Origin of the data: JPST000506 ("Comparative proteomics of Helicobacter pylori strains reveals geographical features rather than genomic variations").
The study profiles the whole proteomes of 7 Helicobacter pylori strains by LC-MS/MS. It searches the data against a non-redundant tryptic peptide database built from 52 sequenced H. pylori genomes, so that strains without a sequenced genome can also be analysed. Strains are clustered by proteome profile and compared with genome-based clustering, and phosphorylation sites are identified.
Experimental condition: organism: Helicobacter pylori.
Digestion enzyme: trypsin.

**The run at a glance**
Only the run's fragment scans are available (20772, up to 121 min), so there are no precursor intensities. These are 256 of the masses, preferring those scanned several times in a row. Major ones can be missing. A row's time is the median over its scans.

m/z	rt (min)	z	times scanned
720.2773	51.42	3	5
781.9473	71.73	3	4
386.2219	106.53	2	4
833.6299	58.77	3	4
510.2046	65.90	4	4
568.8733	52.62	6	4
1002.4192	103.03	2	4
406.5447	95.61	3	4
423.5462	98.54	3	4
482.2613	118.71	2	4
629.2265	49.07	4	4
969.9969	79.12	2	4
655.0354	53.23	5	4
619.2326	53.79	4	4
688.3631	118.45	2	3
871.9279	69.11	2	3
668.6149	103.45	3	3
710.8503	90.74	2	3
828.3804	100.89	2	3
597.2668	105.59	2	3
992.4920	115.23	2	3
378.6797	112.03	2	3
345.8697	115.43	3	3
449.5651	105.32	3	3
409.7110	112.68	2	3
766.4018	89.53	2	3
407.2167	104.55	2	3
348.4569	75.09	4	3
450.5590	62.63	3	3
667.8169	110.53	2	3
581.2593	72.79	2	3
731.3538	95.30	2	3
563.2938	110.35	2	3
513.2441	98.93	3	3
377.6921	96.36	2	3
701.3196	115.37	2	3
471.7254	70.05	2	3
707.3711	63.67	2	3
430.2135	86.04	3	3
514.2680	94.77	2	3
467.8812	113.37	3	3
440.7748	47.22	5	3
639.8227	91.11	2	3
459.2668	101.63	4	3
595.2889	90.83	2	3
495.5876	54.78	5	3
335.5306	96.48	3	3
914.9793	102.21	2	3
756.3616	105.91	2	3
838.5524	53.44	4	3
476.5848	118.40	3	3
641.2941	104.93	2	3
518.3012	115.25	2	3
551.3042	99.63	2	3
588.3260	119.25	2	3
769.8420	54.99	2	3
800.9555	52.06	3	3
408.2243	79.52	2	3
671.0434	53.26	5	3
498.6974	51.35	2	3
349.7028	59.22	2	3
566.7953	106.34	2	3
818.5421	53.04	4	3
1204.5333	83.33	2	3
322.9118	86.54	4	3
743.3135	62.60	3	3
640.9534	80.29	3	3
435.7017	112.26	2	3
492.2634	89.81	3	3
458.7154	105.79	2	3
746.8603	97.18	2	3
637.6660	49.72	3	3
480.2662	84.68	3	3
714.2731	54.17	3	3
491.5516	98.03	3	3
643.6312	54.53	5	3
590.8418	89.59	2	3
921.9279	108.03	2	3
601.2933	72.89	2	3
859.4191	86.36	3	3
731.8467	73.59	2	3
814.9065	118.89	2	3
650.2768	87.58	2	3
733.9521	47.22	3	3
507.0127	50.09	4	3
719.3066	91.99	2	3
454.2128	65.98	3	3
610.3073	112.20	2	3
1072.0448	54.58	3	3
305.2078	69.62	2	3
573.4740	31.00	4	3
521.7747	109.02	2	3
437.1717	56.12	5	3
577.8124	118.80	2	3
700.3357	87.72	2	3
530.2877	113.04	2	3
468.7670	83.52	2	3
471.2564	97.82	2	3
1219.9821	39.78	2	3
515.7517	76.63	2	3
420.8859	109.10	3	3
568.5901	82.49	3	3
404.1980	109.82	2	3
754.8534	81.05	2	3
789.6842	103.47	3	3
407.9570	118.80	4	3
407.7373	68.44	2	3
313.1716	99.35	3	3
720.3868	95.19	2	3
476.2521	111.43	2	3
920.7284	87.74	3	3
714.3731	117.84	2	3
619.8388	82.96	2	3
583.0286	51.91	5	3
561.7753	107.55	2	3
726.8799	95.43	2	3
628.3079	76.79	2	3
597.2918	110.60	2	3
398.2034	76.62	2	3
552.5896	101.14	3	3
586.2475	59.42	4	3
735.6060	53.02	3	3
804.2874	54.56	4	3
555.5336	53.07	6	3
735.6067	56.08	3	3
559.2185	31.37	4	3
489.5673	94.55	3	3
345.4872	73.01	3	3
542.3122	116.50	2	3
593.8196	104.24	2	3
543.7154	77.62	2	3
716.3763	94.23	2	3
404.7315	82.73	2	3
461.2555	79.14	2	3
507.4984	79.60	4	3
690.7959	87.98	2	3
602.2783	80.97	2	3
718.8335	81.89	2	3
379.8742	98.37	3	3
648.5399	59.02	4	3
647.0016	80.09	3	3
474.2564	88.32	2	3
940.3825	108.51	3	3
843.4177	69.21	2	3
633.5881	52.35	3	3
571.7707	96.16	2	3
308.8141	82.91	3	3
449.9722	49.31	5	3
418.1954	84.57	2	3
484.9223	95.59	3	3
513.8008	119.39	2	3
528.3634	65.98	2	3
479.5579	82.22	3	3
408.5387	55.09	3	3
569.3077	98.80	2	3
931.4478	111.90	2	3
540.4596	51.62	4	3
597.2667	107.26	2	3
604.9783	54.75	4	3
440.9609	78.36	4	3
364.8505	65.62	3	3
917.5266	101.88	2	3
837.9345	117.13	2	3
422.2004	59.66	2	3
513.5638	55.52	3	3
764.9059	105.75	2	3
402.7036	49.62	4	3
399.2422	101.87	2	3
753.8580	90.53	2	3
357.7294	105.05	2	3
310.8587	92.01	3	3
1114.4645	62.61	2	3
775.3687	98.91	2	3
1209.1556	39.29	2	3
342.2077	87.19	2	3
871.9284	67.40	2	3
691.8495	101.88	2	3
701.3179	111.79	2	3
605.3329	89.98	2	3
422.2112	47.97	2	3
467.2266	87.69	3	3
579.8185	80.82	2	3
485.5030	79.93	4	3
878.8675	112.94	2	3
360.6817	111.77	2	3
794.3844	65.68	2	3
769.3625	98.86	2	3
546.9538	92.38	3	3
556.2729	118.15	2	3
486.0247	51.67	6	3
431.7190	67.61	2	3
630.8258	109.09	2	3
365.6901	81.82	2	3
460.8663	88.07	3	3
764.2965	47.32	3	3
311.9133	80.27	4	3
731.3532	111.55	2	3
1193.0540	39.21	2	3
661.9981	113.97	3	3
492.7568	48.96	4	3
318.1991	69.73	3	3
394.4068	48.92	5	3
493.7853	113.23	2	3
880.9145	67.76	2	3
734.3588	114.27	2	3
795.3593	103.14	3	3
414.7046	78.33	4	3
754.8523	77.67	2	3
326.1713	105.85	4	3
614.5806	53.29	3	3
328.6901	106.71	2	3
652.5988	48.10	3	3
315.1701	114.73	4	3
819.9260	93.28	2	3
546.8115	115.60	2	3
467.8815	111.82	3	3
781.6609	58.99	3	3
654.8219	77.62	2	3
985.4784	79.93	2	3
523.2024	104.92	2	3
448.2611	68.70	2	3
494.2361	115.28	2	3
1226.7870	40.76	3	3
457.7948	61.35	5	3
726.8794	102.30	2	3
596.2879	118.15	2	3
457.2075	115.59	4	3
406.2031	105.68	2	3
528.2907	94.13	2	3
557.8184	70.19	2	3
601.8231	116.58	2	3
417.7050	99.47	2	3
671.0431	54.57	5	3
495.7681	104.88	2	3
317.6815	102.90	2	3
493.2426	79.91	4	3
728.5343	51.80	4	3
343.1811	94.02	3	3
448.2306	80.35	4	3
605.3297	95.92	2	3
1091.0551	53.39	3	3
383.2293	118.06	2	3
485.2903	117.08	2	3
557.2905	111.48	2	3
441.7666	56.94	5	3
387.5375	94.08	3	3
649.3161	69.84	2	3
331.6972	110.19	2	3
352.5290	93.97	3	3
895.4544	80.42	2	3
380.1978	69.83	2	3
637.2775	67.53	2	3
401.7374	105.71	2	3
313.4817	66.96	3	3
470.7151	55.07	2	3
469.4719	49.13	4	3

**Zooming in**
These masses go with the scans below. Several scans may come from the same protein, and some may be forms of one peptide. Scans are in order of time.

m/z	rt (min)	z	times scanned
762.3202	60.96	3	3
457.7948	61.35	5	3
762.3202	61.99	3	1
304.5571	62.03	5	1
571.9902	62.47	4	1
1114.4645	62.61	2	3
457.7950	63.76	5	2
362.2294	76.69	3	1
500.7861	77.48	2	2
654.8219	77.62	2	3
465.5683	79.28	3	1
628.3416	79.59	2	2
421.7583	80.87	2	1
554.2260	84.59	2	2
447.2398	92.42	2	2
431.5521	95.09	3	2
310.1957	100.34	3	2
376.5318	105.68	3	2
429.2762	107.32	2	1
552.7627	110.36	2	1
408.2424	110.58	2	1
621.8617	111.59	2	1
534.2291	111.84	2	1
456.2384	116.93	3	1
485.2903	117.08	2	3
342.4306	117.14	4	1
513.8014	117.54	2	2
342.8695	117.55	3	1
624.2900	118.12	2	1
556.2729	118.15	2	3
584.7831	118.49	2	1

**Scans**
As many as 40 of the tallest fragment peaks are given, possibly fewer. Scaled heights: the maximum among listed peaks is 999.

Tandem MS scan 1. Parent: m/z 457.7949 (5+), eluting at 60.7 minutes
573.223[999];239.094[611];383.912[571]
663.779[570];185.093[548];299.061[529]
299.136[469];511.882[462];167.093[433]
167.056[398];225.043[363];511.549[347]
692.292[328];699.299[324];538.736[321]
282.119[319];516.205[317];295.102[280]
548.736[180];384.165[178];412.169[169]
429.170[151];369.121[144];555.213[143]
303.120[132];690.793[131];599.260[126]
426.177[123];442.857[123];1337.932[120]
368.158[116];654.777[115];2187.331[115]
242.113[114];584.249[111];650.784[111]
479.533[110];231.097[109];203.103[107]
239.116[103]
Labelled peaks:
- y(3), 429.170
- y(4), 516.205
- y(5), 573.223
- b(2), 231.097
- b(3), 368.158
- b(10)^2, 599.260
- b(11)^2, 663.779
- b(11)^3, 442.857
- b(12)^2, 699.299
- y(5)-H2O, 555.213
- b(11)-H2O^2, 654.777
- a(2), 203.103
- internal GSH(cam)S, 426.177
Ranked matches:
- TEHTHSHHTEEAESVGSH(cam)SE (0.30)
- TEHTHSHHTEEAESVGSHSE(cam) (0.05)
- other (0.65)
Too few site-determining ions to place the modification firmly.
Source protein: Small ribosomal subunit protein bS6 (rpsF, P56013), if the peptide is right

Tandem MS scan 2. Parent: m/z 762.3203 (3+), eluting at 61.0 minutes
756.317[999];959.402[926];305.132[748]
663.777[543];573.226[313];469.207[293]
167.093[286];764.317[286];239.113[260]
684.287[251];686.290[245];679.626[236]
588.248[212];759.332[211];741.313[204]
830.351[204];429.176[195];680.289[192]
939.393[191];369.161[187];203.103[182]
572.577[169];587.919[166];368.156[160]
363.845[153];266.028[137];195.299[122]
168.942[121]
Labelled peaks:
- y(3), 429.176
- y(5), 573.226
- y(7), 759.332
- y(9), 959.402
- b(3), 368.156
- b(4), 469.207
- b(7), 830.351
- b(11)^2, 663.777
- y(7)-H2O, 741.313
- b(5)-H2O, 588.248
- a(2), 203.103
- parent-H2O^3, 756.317
- internal HT, 239.113
Ranked matches:
- TEHTHSHHTEEAESVGSH(cam)SE (0.30)
- TEHTHSHHTEEAESVGSHSE(cam) (0.05)
- other (0.65)
Too few site-determining ions to place the modification firmly.
Source protein: Small ribosomal subunit protein bS6 (rpsF, P56013), if the peptide is right

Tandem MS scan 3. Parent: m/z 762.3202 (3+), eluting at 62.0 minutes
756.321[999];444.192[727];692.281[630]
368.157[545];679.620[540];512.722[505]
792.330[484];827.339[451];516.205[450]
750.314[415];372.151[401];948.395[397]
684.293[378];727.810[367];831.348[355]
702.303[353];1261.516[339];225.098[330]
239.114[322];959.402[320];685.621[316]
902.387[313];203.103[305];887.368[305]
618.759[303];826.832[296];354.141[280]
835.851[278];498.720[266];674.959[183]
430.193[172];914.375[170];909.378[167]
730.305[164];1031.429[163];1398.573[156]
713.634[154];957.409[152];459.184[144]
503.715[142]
Labelled peaks:
- y(3), 372.151
- y(4), 459.184
- y(5), 516.205
- y(7), 702.303
- y(8), 831.348
- y(9), 902.387
- y(10), 1031.429
- y(12), 1261.516
- y(13), 1398.573
- y(17)^2, 959.402
- y(18)^3, 685.621
- b(3), 368.157
- b(6), 750.314
- b(7), 887.368
- b(7)^2, 444.192
- b(8)^2, 512.722
- b(11)^2, 692.281
- b(12)^2, 727.810
- b(13)^2, 792.330
- b(14)^2, 835.851
- b(17)^2, 957.409
- y(3)-H2O, 354.141
- y(7)-H2O, 684.293
- b(8)-H2O^2, 503.715
- b(10)-H2O^2, 618.759
- b(14)-H2O^2, 826.832
- b(17)-H2O^2, 948.395
- a(2), 203.103
- parent-H2O^3, 756.321
- internal SH, 225.098
- internal HT, 239.114
- b(14)-H2O^2 13C, 827.339
Ranked matches:
- TEHTH(cam)SHHTEEAESVGSHSE (0.40)
- TEHTHSH(cam)HTEEAESVGSHSE (0.30)
- other (0.30)
Too few site-determining ions to place the modification firmly.
Source protein: Small ribosomal subunit protein bS6 (rpsF, P56013), if the peptide is right

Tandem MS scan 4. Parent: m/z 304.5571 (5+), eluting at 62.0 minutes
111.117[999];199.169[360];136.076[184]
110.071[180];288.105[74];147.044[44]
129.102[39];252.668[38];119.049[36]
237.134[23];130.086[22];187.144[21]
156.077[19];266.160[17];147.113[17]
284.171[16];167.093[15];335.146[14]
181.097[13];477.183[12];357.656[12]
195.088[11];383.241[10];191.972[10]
Labelled peaks:
- y(1), 147.113
- y(2), 284.171
- y(3), 383.241
- y(1)-H2O, 129.102
- y(1)-NH3, 130.086
- y(2)-H2O, 266.160
- imm(H), 110.071
- imm(Y), 136.076
Ranked matches:
- YQGGHNAGHTIVHK (0.60)
- other (0.40)
Source protein: Adenylosuccinate synthetase (purA, P56137), if the peptide is right

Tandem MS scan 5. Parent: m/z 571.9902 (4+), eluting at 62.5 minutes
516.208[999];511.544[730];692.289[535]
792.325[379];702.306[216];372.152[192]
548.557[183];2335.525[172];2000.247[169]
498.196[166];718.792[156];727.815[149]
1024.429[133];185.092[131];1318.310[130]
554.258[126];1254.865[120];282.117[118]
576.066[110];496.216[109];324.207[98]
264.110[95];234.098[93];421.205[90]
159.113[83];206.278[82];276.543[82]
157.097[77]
Labelled peaks:
- y(3), 372.152
- y(5), 516.208
- y(7), 702.306
- b(8), 1024.429
- b(11)^2, 692.289
- b(12)^2, 727.815
- b(13)^2, 792.325
- y(5)-H2O, 498.196
- b(12)-H2O^2, 718.792
- internal VG, 157.097
Ranked matches:
- (cam)-TEHTHSHHTEEAESVGSHSE (0.05)
- TEHTHSH(cam)HTEEAESVGSHSE (0.05)
- TEHTHSHH(cam)TEEAESVGSHSE (0.05)
- TEH(cam)THSHHTEEAESVGSHSE (0.05)
- other (0.80)
Too few site-determining ions to place the modification firmly.
Source protein: Small ribosomal subunit protein bS6 (rpsF, P56013), if the peptide is right

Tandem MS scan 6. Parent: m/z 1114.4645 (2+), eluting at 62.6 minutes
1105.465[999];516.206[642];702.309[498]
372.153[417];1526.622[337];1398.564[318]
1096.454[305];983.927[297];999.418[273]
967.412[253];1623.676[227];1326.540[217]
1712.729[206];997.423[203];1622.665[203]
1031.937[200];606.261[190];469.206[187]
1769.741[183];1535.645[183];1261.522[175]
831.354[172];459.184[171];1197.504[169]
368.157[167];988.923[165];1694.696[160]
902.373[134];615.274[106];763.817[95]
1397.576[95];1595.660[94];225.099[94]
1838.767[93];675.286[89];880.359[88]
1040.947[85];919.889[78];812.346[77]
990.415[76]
Labelled peaks:
- y(3), 372.153
- y(4), 459.184
- y(5), 516.206
- y(6), 615.274
- y(7), 702.309
- y(8), 831.354
- y(9), 902.373
- y(12), 1261.522
- y(13), 1398.564
- y(14), 1535.645
- y(15), 1622.665
- y(16)^2, 880.359
- y(18)^2, 999.418
- b(3), 368.157
- b(4), 469.206
- b(5), 606.261
- b(8), 967.412
- b(10), 1197.504
- b(11), 1326.540
- b(12), 1397.576
- b(13), 1526.622
- b(13)^2, 763.817
- b(15), 1712.729
- b(16), 1769.741
- b(18)^2, 997.423
- b(19)^2, 1040.947
- y(18)-H2O^2, 990.415
- b(6)-H2O, 675.286
- b(7)-H2O, 812.346
- b(14)-H2O, 1595.660
- b(15)-H2O, 1694.696
- b(17)-H2O, 1838.767
- b(17)-H2O^2, 919.889
- b(19)-H2O^2, 1031.937
- parent-H2O^2, 1105.465
- internal HS, 225.099
- y(15) 13C, 1623.676
Ranked matches:
- TEHTHSHHTEEAESVGSHSE (0.99)
Source protein: Small ribosomal subunit protein bS6 (rpsF, P56013)

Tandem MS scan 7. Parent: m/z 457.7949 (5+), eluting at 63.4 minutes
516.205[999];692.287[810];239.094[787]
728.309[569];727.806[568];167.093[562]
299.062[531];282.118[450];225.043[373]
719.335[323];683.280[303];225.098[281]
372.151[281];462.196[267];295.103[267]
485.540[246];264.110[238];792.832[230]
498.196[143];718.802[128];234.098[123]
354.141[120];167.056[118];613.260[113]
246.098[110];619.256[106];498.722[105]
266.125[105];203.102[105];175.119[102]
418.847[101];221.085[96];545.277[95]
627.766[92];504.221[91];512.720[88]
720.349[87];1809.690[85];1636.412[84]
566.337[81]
Labelled peaks:
- y(3), 372.151
- y(5), 516.205
- y(13)^2, 728.309
- b(8)^2, 512.720
- b(10)^2, 627.766
- b(10)^3, 418.847
- b(11)^2, 692.287
- b(12)^2, 727.806
- b(12)^3, 485.540
- y(3)-H2O, 354.141
- y(5)-H2O, 498.196
- b(11)-H2O^2, 683.280
- b(12)-H2O^2, 718.802
- a(2), 203.102
- internal HS, 225.098
- internal GSH-H2O, 264.110
- internal GSH, 282.118
Ranked matches:
- TEHTHSHH(cam)TEEAESVGSHSE (0.10)
- TEHTHSH(cam)HTEEAESVGSHSE (0.05)
- TEH(cam)THSHHTEEAESVGSHSE (0.05)
- TEHTH(cam)SHHTEEAESVGSHSE (0.05)
- other (0.75)
Too few site-determining ions to place the modification firmly.
Source protein: Small ribosomal subunit protein bS6 (rpsF, P56013), if the peptide is right

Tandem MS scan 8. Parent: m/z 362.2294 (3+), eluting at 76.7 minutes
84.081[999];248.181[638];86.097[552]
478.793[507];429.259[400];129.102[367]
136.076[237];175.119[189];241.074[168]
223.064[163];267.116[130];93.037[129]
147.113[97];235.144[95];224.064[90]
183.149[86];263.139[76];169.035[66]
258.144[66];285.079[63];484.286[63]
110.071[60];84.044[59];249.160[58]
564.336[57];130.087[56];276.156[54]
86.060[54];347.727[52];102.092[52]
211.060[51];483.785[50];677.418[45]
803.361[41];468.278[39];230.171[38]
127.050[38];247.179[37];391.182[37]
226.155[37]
Labelled peaks:
- y(1), 175.119
- y(3), 468.278
- y(5)^2, 347.727
- y(6)^2, 429.259
- y(7)^2, 478.793
- y(4)-NH3, 564.336
- y(5)-NH3, 677.418
- imm(K-NH3), 84.081
- imm(L/I), 86.097
- imm(H), 110.071
- imm(Y), 136.076
Ranked matches:
- KVYLIHRR (0.99)
Source protein: Thioredoxin reductase (trxB, P56431)

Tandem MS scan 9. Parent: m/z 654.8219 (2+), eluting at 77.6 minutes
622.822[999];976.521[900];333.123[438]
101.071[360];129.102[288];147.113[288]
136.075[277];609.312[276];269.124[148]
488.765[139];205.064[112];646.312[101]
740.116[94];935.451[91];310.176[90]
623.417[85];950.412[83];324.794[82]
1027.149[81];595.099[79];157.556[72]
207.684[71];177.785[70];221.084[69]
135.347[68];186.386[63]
Labelled peaks:
- y(1), 147.113
- y(2), 310.176
- y(8), 976.521
- y(8)^2, 488.765
- b(2), 205.064
- b(3), 333.123
- y(1)-H2O, 129.102
- b(3)-CH4SO, 269.124
- parent-CH4SO^2, 622.822
- parent-NH3^2, 646.312
- imm(Q), 101.071
- imm(Y), 136.075
Ranked matches:
- M(ox)GQPNRPTTYK (0.99)
Source protein: a variant or close relative of NAD(P)/FAD-dependent oxidoreductase (RGC63_01640, A0AAW9KP34)

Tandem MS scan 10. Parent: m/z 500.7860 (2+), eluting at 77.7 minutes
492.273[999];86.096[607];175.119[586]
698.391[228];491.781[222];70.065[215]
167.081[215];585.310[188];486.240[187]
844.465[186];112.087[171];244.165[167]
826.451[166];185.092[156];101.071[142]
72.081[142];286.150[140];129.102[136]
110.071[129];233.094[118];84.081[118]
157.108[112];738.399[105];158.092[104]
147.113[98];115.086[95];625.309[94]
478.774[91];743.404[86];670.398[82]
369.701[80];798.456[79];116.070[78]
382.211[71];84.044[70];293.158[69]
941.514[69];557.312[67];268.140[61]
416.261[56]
Labelled peaks:
- y(1), 175.119
- y(3), 416.261
- y(7), 844.465
- b(4), 486.240
- b(5), 585.310
- b(5)^2, 293.158
- b(6), 698.391
- b(7), 826.451
- y(1)-H2O, 157.108
- y(1)-NH3, 158.092
- y(2)-NH3, 286.150
- a(5), 557.312
- a(6), 670.398
- a(7), 798.456
- parent-H2O^2, 491.781
- parent-NH3^2, 492.273
- imm(V), 72.081
- imm(Q-NH3), 84.044
- imm(L/I), 86.096
- imm(Q), 101.071
- imm(R-NH3), 112.087
Ranked matches:
- RTNNVLQR (0.99)
Source protein: Uncharacterized protein (CV728_00030, A0A0B2EPQ8)

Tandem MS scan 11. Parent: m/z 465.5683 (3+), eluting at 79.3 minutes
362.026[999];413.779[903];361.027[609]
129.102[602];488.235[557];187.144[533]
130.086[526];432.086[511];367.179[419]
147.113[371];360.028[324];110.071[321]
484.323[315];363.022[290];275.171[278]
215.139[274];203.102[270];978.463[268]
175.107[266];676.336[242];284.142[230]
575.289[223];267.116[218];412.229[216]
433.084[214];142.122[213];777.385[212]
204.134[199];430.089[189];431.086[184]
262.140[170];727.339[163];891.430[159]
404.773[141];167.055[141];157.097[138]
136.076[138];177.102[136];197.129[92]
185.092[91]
Labelled peaks:
- y(1), 147.113
- y(3), 412.229
- y(4), 575.289
- y(5), 676.336
- y(6), 777.385
- y(7), 891.430
- y(8), 978.463
- b(2), 215.139
- y(1)-H2O, 129.102
- y(1)-NH3, 130.086
- b(2)-H2O, 197.129
- a(2), 187.144
- imm(H), 110.071
- imm(Y), 136.076
Ranked matches:
- ITTTSNTTYH(cam)AK (0.50)
- other (0.50)
Source protein: NAD(P)/FAD-dependent oxidoreductase (RGC63_01640, A0AAW9KP34), if the peptide is right

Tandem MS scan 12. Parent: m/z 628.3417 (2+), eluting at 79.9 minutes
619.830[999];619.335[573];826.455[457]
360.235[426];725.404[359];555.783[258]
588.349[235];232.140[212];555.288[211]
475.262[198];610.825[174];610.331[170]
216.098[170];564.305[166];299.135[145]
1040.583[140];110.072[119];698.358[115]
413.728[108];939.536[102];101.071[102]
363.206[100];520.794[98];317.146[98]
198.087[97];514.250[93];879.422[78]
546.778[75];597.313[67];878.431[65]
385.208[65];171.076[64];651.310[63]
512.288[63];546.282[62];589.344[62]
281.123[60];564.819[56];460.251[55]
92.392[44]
Labelled peaks:
- y(3), 360.235
- y(4), 475.262
- y(5), 588.349
- y(6), 725.404
- y(6)^2, 363.206
- y(7), 826.455
- y(7)^2, 413.728
- y(8), 939.536
- y(9), 1040.583
- y(9)^2, 520.794
- y(10)^2, 564.305
- b(2), 216.098
- b(3), 317.146
- b(10)^2, 555.288
- b(2)-H2O, 198.087
- b(3)-H2O, 299.135
- b(5)-NH3, 514.250
- b(6)-NH3, 651.310
- b(8)-H2O, 878.431
- b(8)-NH3, 879.422
- b(10)-H2O^2, 546.282
- b(10)-NH3^2, 546.778
- a(1), 101.071
- parent-H2O^2, 619.335
- parent-NH3^2, 619.830
- imm(H), 110.072
Ranked matches:
- QSTITHIDGRK (0.99)
Source protein: Large ribosomal subunit protein uL18 (rplR, P56043)

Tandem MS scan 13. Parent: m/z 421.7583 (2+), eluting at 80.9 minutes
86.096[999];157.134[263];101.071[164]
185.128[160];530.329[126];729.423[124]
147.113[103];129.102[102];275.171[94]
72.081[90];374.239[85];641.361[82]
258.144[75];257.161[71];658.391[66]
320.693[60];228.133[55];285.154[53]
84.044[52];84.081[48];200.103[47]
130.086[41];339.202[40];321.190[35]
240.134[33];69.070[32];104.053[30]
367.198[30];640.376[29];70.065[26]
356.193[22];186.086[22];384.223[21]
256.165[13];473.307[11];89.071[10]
Labelled peaks:
- y(1), 147.113
- y(2), 275.171
- y(3), 374.239
- y(4), 473.307
- y(5), 530.329
- y(6), 658.391
- y(7), 729.423
- b(2), 185.128
- y(1)-H2O, 129.102
- y(1)-NH3, 130.086
- y(2)-H2O, 257.161
- y(2)-NH3, 258.144
- y(6)-NH3, 641.361
- a(2), 157.134
- internal QG, 186.086
- internal AQ, 200.103
- internal VQ, 228.133
- internal GVV, 256.165
- internal QGV, 285.154
- internal AQGV, 356.193
- internal QGVV, 384.223
- imm(V), 72.081
- imm(Q-NH3), 84.044
- imm(K-NH3), 84.081
- imm(L/I), 86.096
- imm(Q), 101.071
Ranked matches:
- IAQGVVQK (0.99)
Source protein: Deoxyuridine 5'-triphosphate nucleotidohydrolase (dut, O25536)

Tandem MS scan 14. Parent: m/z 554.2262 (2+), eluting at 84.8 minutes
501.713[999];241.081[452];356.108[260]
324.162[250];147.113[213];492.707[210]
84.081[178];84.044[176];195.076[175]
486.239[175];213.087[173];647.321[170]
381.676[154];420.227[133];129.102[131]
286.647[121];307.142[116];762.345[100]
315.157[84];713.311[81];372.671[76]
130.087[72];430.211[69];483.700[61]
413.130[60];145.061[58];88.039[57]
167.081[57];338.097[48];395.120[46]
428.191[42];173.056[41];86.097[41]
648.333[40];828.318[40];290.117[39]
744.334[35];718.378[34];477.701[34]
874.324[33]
Labelled peaks:
- y(1), 147.113
- y(2), 307.142
- y(3), 420.227
- b(2), 241.081
- b(3), 356.108
- y(1)-H2O, 129.102
- y(1)-NH3, 130.087
- y(2)-NH3, 290.117
- b(3)-H2O, 338.097
- a(1), 84.044
- a(2), 213.087
- imm(K-NH3), 84.081
- imm(L/I), 86.097
- imm(D), 88.039
Ranked matches:
- (pyro)-QEDNSMLC(cam)K (0.75)
- other (0.25)
Source protein: Thioredoxin reductase (trxB, P56431), if the peptide is right

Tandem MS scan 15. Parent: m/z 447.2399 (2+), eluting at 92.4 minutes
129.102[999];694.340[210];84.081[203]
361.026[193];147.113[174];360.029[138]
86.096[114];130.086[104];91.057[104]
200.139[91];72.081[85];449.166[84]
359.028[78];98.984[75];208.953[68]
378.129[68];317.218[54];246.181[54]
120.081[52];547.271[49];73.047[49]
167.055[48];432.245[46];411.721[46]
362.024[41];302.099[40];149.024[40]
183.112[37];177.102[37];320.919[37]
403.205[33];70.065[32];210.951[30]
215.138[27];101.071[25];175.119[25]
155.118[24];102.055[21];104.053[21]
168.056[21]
Labelled peaks:
- y(1), 147.113
- y(2), 246.181
- y(3), 317.218
- y(4), 432.245
- y(5), 547.271
- y(6), 694.340
- y(7)^2, 411.721
- b(2), 200.139
- y(1)-H2O, 129.102
- y(1)-NH3, 130.086
- y(7)-NH3^2, 403.205
- b(2)-NH3, 183.112
- internal DDA, 302.099
- internal FDD, 378.129
- internal FDDA, 449.166
- imm(V), 72.081
- imm(K-NH3), 84.081
- imm(F), 120.081
Ranked matches:
- AKFDDAVK (0.99)
Source protein: DUF2130 domain-containing protein (F7218_06250, A0A7K1P1I7)

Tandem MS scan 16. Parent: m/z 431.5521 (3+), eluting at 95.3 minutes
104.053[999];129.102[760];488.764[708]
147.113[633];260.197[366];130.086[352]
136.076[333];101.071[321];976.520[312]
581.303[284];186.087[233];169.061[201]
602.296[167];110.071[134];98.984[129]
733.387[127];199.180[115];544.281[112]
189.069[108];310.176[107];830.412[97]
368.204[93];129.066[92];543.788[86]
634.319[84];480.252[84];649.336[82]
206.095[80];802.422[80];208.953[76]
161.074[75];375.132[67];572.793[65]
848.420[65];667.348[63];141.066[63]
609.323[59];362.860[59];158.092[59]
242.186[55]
Relative to scan 9, this peptide measures about 15.99 Da lighter. Shared peaks include that scan's y(1), y(2), y(8) and y(8)^2. Shifted by that mass: that scan's b(2) to 189.069.
Labelled peaks:
- y(1), 147.113
- y(2), 310.176
- y(5), 609.323
- y(8), 976.520
- y(8)^2, 488.764
- y(10)^2, 581.303
- b(2), 189.069
- y(1)-H2O, 129.102
- y(1)-NH3, 130.086
- y(8)-NH3^2, 480.252
- y(9)-H2O^2, 543.788
- y(9)-NH3^2, 544.281
- y(10)-NH3^2, 572.793
- a(2), 161.074
- internal GQ-CO, 158.092
- internal GQ, 186.087
- internal PNR, 368.204
- internal PNRPTT, 667.348
- imm(Q), 101.071
- imm(M), 104.053
- imm(Y), 136.076
Ranked matches:
- MGQPNRPTTYK (0.99)
Source protein: a variant or close relative of NAD(P)/FAD-dependent oxidoreductase (RGC63_01640, A0AAW9KP34)

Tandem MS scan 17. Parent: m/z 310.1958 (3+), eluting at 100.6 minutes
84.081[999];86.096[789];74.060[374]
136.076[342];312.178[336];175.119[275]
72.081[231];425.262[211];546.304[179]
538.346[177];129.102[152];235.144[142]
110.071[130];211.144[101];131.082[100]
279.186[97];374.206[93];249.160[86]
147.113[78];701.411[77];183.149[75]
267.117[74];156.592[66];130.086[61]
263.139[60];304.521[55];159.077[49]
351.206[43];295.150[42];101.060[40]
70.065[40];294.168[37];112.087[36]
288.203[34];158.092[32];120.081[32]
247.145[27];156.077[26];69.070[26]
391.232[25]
Relative to scan 8, this peptide measures about 156.10 Da lighter. The peaks in common include scan 8's y(1). Moved by the same mass, divided by the ion's charge: that scan's y(3) to 312.178 (y(2) here), y(6)^2 to 351.206 (y(5)^2 here).
Labelled peaks:
- y(1), 175.119
- y(2), 312.178
- y(2)^2, 156.592
- y(3), 425.262
- y(4), 538.346
- y(5), 701.411
- y(5)^2, 351.206
- b(3), 391.232
- y(1)-NH3, 158.092
- y(2)-H2O, 294.168
- y(2)-NH3, 295.150
- b(2)-NH3, 211.144
- b(3)-NH3, 374.206
- parent-NH3^3, 304.521
- internal VY-CO, 235.144
- internal VY, 263.139
- imm(V), 72.081
- imm(K-NH3), 84.081
- imm(L/I), 86.096
- imm(H), 110.071
- imm(R-NH3), 112.087
- imm(Y), 136.076
Ranked matches:
- KVYLIHR (0.99)
Source protein: Thioredoxin reductase (trxB, P56431)

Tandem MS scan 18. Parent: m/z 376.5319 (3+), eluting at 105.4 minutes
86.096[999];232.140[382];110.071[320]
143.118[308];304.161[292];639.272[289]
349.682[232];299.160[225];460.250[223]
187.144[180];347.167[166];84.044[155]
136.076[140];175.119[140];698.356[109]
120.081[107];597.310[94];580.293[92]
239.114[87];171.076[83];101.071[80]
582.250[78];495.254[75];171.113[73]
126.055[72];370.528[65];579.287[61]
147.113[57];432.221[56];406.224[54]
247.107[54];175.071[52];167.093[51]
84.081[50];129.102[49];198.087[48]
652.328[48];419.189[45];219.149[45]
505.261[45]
Against scan 12, this peptide measures about 128.09 Da lighter. Moved by the same mass, divided by the ion's charge: that scan's y(3) to 232.140 (y(2) here), y(4) to 347.167 (y(3) here), y(5) to 460.250 (y(4) here), y(6) to 597.310 (y(5) here), y(6)^2 to 299.160 (y(5)^2 here).
Labelled peaks:
- y(1), 175.119
- y(2), 232.140
- y(3), 347.167
- y(4), 460.250
- y(5), 597.310
- y(5)^2, 299.160
- y(6), 698.356
- y(6)^2, 349.682
- y(7)^2, 406.224
- b(2)-H2O, 198.087
- a(1), 101.071
- parent-H2O^3, 370.528
- internal TH, 239.114
- imm(Q-NH3), 84.044
- imm(L/I), 86.096
- imm(H), 110.071
Ranked matches:
- QSTITHIDGR (0.99)
Source protein: Large ribosomal subunit protein uL18 (rplR, P56043)

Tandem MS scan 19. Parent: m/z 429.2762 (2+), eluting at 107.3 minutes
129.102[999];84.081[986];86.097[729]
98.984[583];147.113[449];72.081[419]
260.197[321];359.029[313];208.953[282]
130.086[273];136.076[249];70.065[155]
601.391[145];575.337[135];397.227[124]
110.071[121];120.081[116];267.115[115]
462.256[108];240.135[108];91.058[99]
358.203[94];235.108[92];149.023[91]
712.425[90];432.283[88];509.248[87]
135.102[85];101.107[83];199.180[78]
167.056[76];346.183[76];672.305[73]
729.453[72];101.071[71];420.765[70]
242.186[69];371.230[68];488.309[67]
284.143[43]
Labelled peaks:
- y(1), 147.113
- y(2), 260.197
- y(4), 488.309
- y(5), 601.391
- y(6), 729.453
- y(1)-H2O, 129.102
- y(1)-NH3, 130.086
- y(2)-H2O, 242.186
- y(3)-H2O, 371.230
- y(6)-NH3, 712.425
- b(2)-NH3, 240.135
- a(1), 101.107
- parent-NH3^2, 420.765
- imm(V), 72.081
- imm(K-NH3), 84.081
- imm(L/I), 86.097
- imm(Q), 101.071
Ranked matches:
- KQIVELK (0.95)
Source protein: a variant or close relative of NAD(P)/FAD-dependent oxidoreductase (RGC63_01640, A0AAW9KP34)

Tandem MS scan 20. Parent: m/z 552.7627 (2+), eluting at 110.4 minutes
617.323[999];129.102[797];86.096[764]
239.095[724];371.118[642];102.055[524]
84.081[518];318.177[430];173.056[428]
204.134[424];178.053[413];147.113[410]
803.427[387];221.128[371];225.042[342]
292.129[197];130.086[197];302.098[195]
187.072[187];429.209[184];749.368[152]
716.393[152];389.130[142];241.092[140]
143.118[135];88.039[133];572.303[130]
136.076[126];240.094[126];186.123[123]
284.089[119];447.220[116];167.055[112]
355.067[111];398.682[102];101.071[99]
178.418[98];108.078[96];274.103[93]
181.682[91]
Labelled peaks:
- y(1), 147.113
- y(3), 447.220
- y(5), 617.323
- y(6), 716.393
- y(7), 803.427
- b(2), 173.056
- b(3), 302.098
- b(4), 389.130
- y(1)-H2O, 129.102
- y(1)-NH3, 130.086
- y(3)-H2O, 429.209
- b(3)-H2O, 284.089
- b(4)-H2O, 371.118
- a(1), 88.039
- a(3), 274.103
- internal GE, 187.072
- imm(K-NH3), 84.081
- imm(L/I), 86.096
- imm(E), 102.055
Ranked matches:
- DGESVGIE(cam)NK (0.20)
- DGESVGLE(cam)NK (0.20)
- DGESVGIENK(cam) (0.10)
- other (0.50)
Source protein: Nickel-dependent hydrogenase large subunit (F7218_07490, A0A7K1P1Y1), if the peptide is right

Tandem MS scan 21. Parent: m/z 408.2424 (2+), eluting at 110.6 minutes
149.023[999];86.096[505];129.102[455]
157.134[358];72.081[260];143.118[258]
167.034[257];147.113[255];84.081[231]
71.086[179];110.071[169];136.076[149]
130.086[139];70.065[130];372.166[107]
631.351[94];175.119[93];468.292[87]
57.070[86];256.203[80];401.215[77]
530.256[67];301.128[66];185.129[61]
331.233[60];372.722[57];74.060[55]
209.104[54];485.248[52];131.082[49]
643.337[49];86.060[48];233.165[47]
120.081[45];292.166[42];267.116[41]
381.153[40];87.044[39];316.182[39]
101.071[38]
Labelled peaks:
- y(1), 147.113
- y(3), 331.233
- y(4), 468.292
- y(5), 631.351
- y(5)^2, 316.182
- y(6)^2, 372.722
- b(2), 185.129
- b(4), 485.248
- y(1)-H2O, 129.102
- y(1)-NH3, 130.086
- a(2), 157.134
- internal YHA, 372.166
- imm(K-NH3), 84.081
- imm(L/I), 86.096
- imm(H), 110.071
- imm(Y), 136.076
Ranked matches:
- ALYHALK (0.80)
- other (0.20)
Source protein: tRNA U34 carboxymethyltransferase (cmoB, O25173), if the peptide is right

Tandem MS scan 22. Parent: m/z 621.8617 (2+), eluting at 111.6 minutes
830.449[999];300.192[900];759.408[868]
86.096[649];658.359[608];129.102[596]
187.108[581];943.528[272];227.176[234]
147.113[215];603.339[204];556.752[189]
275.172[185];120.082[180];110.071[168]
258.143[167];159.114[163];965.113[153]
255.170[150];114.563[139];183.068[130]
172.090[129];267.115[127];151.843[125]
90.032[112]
Labelled peaks:
- y(6), 658.359
- y(7), 759.408
- y(8), 830.449
- y(9), 943.528
- b(2), 187.108
- b(3), 300.192
- a(2), 159.114
- internal II, 227.176
- imm(L/I), 86.096
Ranked matches:
- SVIIATGGSPK(cam)R (0.35)
- other (0.65)
Source protein: Thioredoxin reductase (trxB, P56431), if the peptide is right

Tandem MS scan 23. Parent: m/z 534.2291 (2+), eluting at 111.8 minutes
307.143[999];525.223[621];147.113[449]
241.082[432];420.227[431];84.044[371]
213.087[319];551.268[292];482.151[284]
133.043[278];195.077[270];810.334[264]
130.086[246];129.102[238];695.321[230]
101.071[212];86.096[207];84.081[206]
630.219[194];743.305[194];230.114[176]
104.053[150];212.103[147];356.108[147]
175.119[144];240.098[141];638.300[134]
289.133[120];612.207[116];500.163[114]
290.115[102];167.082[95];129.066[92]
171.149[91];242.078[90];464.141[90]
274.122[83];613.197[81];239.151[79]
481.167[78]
Labelled peaks:
- y(1), 147.113
- y(2), 307.143
- y(3), 420.227
- y(4), 551.268
- y(5), 638.300
- y(6), 695.321
- y(1)-H2O, 129.102
- y(1)-NH3, 130.086
- y(2)-H2O, 289.133
- y(2)-NH3, 290.115
- b(2)-H2O, 240.098
- b(2)-NH3, 241.082
- b(3)-NH3, 356.108
- b(5)-NH3, 500.163
- b(6)-H2O, 630.219
- b(7)-H2O, 743.305
- a(1), 101.071
- a(2), 230.114
- parent-H2O^2, 525.223
- internal LC(cam), 274.122
- imm(E-H2O), 84.044
- imm(K-NH3), 84.081
- imm(L/I), 86.096
- imm(M), 104.053
- imm(C(cam)), 133.043
Ranked matches:
- QEDGSMLC(cam)K (0.99)
Source protein: a variant or close relative of Thioredoxin reductase (trxB, P56431)

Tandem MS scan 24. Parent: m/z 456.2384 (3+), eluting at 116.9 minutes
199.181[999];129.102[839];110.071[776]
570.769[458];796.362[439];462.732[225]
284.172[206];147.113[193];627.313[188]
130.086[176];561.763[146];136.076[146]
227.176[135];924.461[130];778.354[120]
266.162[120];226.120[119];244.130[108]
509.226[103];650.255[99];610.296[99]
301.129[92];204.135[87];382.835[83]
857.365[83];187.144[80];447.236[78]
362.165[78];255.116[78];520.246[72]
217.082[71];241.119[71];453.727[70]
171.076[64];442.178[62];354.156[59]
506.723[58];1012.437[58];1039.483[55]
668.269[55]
Labelled peaks:
- y(1), 147.113
- y(2), 284.172
- y(3), 447.236
- y(4), 610.296
- y(6), 796.362
- y(7), 924.461
- y(7)^2, 462.732
- y(8), 1039.483
- y(8)^2, 520.246
- y(9)^2, 570.769
- y(10)^2, 627.313
- b(2), 227.176
- y(1)-H2O, 129.102
- y(1)-NH3, 130.086
- y(2)-H2O, 266.162
- y(6)-H2O, 778.354
- y(7)-H2O^2, 453.727
- y(9)-H2O^2, 561.763
- a(2), 199.181
- internal TD, 217.082
- internal DK, 244.130
- internal YH, 301.129
- imm(H), 110.071
- imm(Y), 136.076
Ranked matches:
- IITDKGEYYHK (0.99)
Source protein: Uncharacterized protein (F7218_00500, A0A7K1NY78)

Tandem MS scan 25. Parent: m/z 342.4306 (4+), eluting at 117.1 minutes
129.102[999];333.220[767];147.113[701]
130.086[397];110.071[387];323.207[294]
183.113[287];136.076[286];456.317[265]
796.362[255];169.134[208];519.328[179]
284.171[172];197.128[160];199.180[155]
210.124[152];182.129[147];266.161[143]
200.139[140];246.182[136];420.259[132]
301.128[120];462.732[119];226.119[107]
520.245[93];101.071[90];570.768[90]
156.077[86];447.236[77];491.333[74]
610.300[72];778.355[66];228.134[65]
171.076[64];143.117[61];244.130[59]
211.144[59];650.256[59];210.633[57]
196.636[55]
The same neutral mass as scan 24, at another charge and at about the same time. Recurring here: scan 24's y(1), y(2), y(3), y(4), y(6), y(7)^2, y(8)^2 and y(9)^2.
Labelled peaks:
- y(1), 147.113
- y(2), 284.171
- y(3), 447.236
- y(4), 610.300
- y(6), 796.362
- y(7)^2, 462.732
- y(8)^2, 520.245
- y(9)^2, 570.768
- y(1)-H2O, 129.102
- y(1)-NH3, 130.086
- y(2)-H2O, 266.161
- y(6)-H2O, 778.355
- a(2), 199.180
- imm(H), 110.071
- imm(Y), 136.076
Ranked matches:
- IITDKGEYYHK (0.99)
Source protein: Uncharacterized protein (F7218_00500, A0A7K1NY78)

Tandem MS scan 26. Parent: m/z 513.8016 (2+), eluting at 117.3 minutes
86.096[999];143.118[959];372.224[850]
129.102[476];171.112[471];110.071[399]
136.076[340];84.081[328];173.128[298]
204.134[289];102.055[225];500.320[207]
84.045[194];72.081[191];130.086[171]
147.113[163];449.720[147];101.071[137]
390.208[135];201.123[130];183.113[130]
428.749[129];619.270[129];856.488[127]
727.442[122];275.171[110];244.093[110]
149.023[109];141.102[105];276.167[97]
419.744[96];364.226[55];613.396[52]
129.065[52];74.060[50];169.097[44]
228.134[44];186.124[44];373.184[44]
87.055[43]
Labelled peaks: none made
Ranked matches: none found

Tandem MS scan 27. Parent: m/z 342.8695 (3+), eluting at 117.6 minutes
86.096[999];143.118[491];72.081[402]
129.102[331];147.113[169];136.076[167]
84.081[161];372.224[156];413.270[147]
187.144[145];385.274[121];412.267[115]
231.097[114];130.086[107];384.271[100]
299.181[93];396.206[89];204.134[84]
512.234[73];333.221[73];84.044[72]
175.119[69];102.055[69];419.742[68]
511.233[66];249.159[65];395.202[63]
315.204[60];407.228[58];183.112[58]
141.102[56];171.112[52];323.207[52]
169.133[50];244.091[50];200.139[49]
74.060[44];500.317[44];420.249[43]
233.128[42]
Labelled peaks:
- y(1), 147.113
- y(1)^2, 74.060
- y(3), 315.204
- y(4), 500.317
- b(2), 171.112
- y(1)-H2O, 129.102
- y(1)-NH3, 130.086
- y(2)-H2O, 200.139
- y(7)-H2O^2, 419.742
- a(2), 143.118
- imm(E-H2O), 84.044
- imm(K-NH3), 84.081
- imm(L/I), 86.096
- imm(E), 102.055
Ranked matches:
- GLENLK(cam)PAK (0.45)
- other (0.55)
Source protein: Large ribosomal subunit protein uL15 (rplO, A0A0B2E160), if the peptide is right

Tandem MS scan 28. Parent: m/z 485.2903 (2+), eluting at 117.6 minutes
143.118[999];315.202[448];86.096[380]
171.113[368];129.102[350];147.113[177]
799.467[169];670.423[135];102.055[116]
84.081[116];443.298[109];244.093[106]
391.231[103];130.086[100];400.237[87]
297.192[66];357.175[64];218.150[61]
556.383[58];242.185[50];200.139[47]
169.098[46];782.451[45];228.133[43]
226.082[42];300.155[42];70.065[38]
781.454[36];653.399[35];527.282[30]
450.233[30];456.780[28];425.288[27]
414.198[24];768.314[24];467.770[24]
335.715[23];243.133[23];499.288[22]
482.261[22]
Labelled peaks:
- y(1), 147.113
- y(2), 218.150
- y(3), 315.202
- y(4), 443.298
- y(5), 556.383
- y(6), 670.423
- y(6)^2, 335.715
- y(7), 799.467
- y(7)^2, 400.237
- y(8)^2, 456.780
- b(2), 171.113
- b(3), 300.155
- b(4), 414.198
- b(5), 527.282
- y(1)-H2O, 129.102
- y(1)-NH3, 130.086
- y(2)-H2O, 200.139
- y(3)-H2O, 297.192
- y(4)-H2O, 425.288
- y(6)-NH3, 653.399
- y(7)-H2O, 781.454
- y(7)-H2O^2, 391.231
- a(2), 143.118
- a(5), 499.288
- internal PA, 169.098
- internal EN-H2O, 226.082
- internal NL, 228.133
- internal LK, 242.185
- internal LE, 243.133
- internal EN, 244.093
- internal LEN, 357.175
- imm(P), 70.065
- imm(K-NH3), 84.081
- imm(L/I), 86.096
- imm(E), 102.055
Ranked matches:
- GLENLKPAK (0.99)
Source protein: Large ribosomal subunit protein uL15 (rplO, A0A0B2E160)

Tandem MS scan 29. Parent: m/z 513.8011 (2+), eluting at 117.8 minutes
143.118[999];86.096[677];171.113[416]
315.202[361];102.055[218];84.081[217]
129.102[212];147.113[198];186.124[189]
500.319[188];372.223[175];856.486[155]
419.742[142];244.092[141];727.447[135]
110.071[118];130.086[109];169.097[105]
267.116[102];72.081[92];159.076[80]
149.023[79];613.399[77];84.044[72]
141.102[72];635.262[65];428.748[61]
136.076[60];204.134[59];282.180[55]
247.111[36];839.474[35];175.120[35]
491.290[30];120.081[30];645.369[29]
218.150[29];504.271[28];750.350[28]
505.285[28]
Relative to scan 28, the neutral mass is about 57.02 Da heavier. Recurring here: scan 28's b(2), y(1), y(2) and y(3). Shifted by that mass, divided by the ion's charge: scan 28's y(4) to 500.319, y(5) to 613.399, y(6) to 727.447, y(7) to 856.486, y(7)^2 to 428.748.
Labelled peaks:
- y(1), 147.113
- y(2), 218.150
- y(3), 315.202
- y(4), 500.319
- y(5), 613.399
- y(6), 727.447
- y(7), 856.486
- y(7)^2, 428.748
- b(2), 171.113
- y(1)-H2O, 129.102
- y(1)-NH3, 130.086
- y(7)-H2O^2, 419.742
- a(2), 143.118
- parent-NH3^2, 505.285
- internal PA-CO, 141.102
- internal PA, 169.097
- internal EN, 244.092
- imm(E-H2O), 84.044
- imm(K-NH3), 84.081
- imm(L/I), 86.096
- imm(E), 102.055
Ranked matches:
- GLENLK(cam)PAK (0.75)
- other (0.25)
Source protein: Large ribosomal subunit protein uL15 (rplO, A0A0B2E160), if the peptide is right

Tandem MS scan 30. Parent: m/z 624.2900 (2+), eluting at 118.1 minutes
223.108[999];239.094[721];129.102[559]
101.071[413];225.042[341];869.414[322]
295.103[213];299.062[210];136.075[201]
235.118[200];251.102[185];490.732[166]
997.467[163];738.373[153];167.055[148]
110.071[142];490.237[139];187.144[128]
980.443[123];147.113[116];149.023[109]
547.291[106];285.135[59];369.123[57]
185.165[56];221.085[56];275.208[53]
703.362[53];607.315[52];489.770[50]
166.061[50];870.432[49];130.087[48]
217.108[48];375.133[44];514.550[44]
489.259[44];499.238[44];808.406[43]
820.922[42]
Labelled peaks:
- y(1), 147.113
- y(2), 275.208
- y(6), 738.373
- y(7), 869.414
- y(8), 997.467
- y(8)^2, 499.238
- b(2), 251.102
- y(1)-H2O, 129.102
- y(1)-NH3, 130.087
- y(8)-NH3, 980.443
- y(8)-H2O^2, 490.237
- y(8)-NH3^2, 490.732
- a(2), 223.108
- internal QMD, 375.133
- imm(Q), 101.071
- imm(Y), 136.075
Ranked matches:
- SYQMDYANKK (0.99)
Source protein: Delta-aminolevulinic acid dehydratase (B0X69_07240, A0A4Y4WTS7)

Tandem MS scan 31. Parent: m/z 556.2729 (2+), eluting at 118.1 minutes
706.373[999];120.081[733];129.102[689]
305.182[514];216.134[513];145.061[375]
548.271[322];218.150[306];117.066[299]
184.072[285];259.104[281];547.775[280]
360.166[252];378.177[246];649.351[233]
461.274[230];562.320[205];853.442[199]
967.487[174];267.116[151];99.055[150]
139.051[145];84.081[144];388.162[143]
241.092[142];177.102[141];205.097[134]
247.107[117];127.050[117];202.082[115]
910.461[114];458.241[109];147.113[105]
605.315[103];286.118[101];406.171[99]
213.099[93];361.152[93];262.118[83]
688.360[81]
Labelled peaks:
- y(2), 218.150
- y(3), 305.182
- y(5), 461.274
- y(6), 562.320
- y(7), 649.351
- y(8), 706.373
- y(9), 853.442
- y(10), 910.461
- y(11), 967.487
- b(2), 145.061
- b(3), 202.082
- b(4), 259.104
- b(5), 406.171
- y(8)-H2O, 688.360
- b(2)-H2O, 127.050
- b(3)-H2O, 184.072
- b(4)-H2O, 241.092
- b(5)-H2O, 388.162
- a(2), 117.066
- a(5), 378.177
- internal GF-CO, 177.102
- internal GF, 205.097
- internal SK, 216.134
- internal GGF, 262.118
- imm(K-NH3), 84.081
- imm(F), 120.081
Ranked matches:
- GSGGFGSTGVSKA (0.99)
Source protein: Deoxyuridine 5'-triphosphate nucleotidohydrolase (dut, O25536)

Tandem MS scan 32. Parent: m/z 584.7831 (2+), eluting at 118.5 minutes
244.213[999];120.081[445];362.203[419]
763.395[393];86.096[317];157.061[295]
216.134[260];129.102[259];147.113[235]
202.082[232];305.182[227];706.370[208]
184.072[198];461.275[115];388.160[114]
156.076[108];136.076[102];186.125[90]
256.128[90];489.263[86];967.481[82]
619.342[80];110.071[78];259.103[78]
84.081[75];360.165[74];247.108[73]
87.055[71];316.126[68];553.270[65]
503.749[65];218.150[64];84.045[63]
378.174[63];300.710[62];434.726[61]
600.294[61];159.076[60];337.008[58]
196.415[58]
Labelled peaks:
- y(2), 218.150
- y(3), 305.182
- y(5), 461.275
- y(8), 706.370
- y(11), 967.481
- b(2), 202.082
- b(3), 259.103
- b(4), 316.126
- b(2)-H2O, 184.072
- a(1), 87.055
- imm(K-NH3), 84.081
- imm(F), 120.081
Ranked matches:
- (cam)-GSGGFGSTGVSKA (0.25)
- GSGGFGSTGVSK(cam)A (0.15)
- other (0.60)
Too few site-determining ions to place the modification firmly.
Source protein: Deoxyuridine 5'-triphosphate nucleotidohydrolase (dut, O25536), if the peptide is right

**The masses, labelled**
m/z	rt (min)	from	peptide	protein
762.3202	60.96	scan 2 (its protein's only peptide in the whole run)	TEHTHSHHTEEAESVGSH(cam)SE (only a guess)	rpsF, if the peptide is right (rests on one peptide)
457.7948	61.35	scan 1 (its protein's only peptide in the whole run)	TEHTHSHHTEEAESVGSH(cam)SE (only a guess)	rpsF, if the peptide is right (rests on one peptide)
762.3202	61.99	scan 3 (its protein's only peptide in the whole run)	TEHTH(cam)SHHTEEAESVGSHSE (only a guess)	rpsF, if the peptide is right (rests on one peptide)
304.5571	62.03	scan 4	YQGGHNAGHTIVHK (uncertain)	purA, if the peptide is right
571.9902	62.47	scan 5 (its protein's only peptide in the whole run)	(cam)-TEHTHSHHTEEAESVGSHSE (only a guess)	rpsF, if the peptide is right (rests on one peptide)
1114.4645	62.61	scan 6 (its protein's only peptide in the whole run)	TEHTHSHHTEEAESVGSHSE	rpsF (rests on one peptide)
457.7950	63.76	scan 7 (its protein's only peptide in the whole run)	TEHTHSHH(cam)TEEAESVGSHSE (only a guess)	rpsF, if the peptide is right (rests on one peptide)
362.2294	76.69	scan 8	KVYLIHRR	trxB
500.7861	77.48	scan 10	RTNNVLQR	Uncharacterized protein (A0A0B2EPQ8)
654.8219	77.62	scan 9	M(ox)GQPNRPTTYK	a variant or close relative of NAD(P)/FAD-dependent oxidoreductase (A0AAW9KP34)
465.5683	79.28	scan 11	ITTTSNTTYH(cam)AK (uncertain)	NAD(P)/FAD-dependent oxidoreductase (A0AAW9KP34), if the peptide is right
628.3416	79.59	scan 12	QSTITHIDGRK	rplR
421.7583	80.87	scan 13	IAQGVVQK	dut
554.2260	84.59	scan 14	(pyro)-QEDNSMLC(cam)K (uncertain)	trxB, if the peptide is right
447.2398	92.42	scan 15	AKFDDAVK	DUF2130 domain-containing protein (A0A7K1P1I7)
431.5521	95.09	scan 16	MGQPNRPTTYK	a variant or close relative of NAD(P)/FAD-dependent oxidoreductase (A0AAW9KP34)
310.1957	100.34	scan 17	KVYLIHR	trxB
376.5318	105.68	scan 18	QSTITHIDGR	rplR
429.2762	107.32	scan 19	KQIVELK	a variant or close relative of NAD(P)/FAD-dependent oxidoreductase (A0AAW9KP34)
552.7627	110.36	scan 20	DGESVGIE(cam)NK (only a guess)	Nickel-dependent hydrogenase large subunit (A0A7K1P1Y1), if the peptide is right
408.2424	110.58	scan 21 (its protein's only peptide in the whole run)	ALYHALK (uncertain)	cmoB, if the peptide is right (rests on one peptide)
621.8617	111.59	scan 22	SVIIATGGSPK(cam)R (only a guess)	trxB, if the peptide is right
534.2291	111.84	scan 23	QEDGSMLC(cam)K	a variant or close relative of trxB
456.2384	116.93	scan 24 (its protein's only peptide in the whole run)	IITDKGEYYHK	Uncharacterized protein (A0A7K1NY78) (rests on one peptide)
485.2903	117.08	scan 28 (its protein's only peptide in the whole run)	GLENLKPAK	rplO (rests on one peptide)
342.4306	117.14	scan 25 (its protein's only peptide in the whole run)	IITDKGEYYHK	Uncharacterized protein (A0A7K1NY78) (rests on one peptide)
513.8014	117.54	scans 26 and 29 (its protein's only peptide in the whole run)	GLENLK(cam)PAK (uncertain)	rplO, if the peptide is right (rests on one peptide)
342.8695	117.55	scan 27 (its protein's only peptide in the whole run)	GLENLK(cam)PAK (only a guess)	rplO, if the peptide is right (rests on one peptide)
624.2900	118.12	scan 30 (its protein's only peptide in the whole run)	SYQMDYANKK	Delta-aminolevulinic acid dehydratase (A0A4Y4WTS7) (rests on one peptide)
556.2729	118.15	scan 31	GSGGFGSTGVSKA	dut
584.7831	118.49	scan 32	(cam)-GSGGFGSTGVSKA (only a guess)	dut, if the peptide is right

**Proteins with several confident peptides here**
- Scans 8, 17 and 23: 3 peptides of Thioredoxin reductase (trxB, P56431) or of its close relatives. Scans 14 and 22 may belong here too.
- Scans 9, 16 and 19: 2 peptides of NAD(P)/FAD-dependent oxidoreductase (RGC63_01640, A0AAW9KP34) or of its close relatives. Scan 11 may belong here too.
- Scans 12 and 18: 2 peptides of Large ribosomal subunit protein uL18 (rplR, P56043). These scans cover residues 53-63 of its 119 residues.
- Scans 13 and 31: 2 peptides of Deoxyuridine 5'-triphosphate nucleotidohydrolase (dut, O25536). These scans cover residues 108-115 and 133-145 of its 145 residues. Scan 32 may belong here too.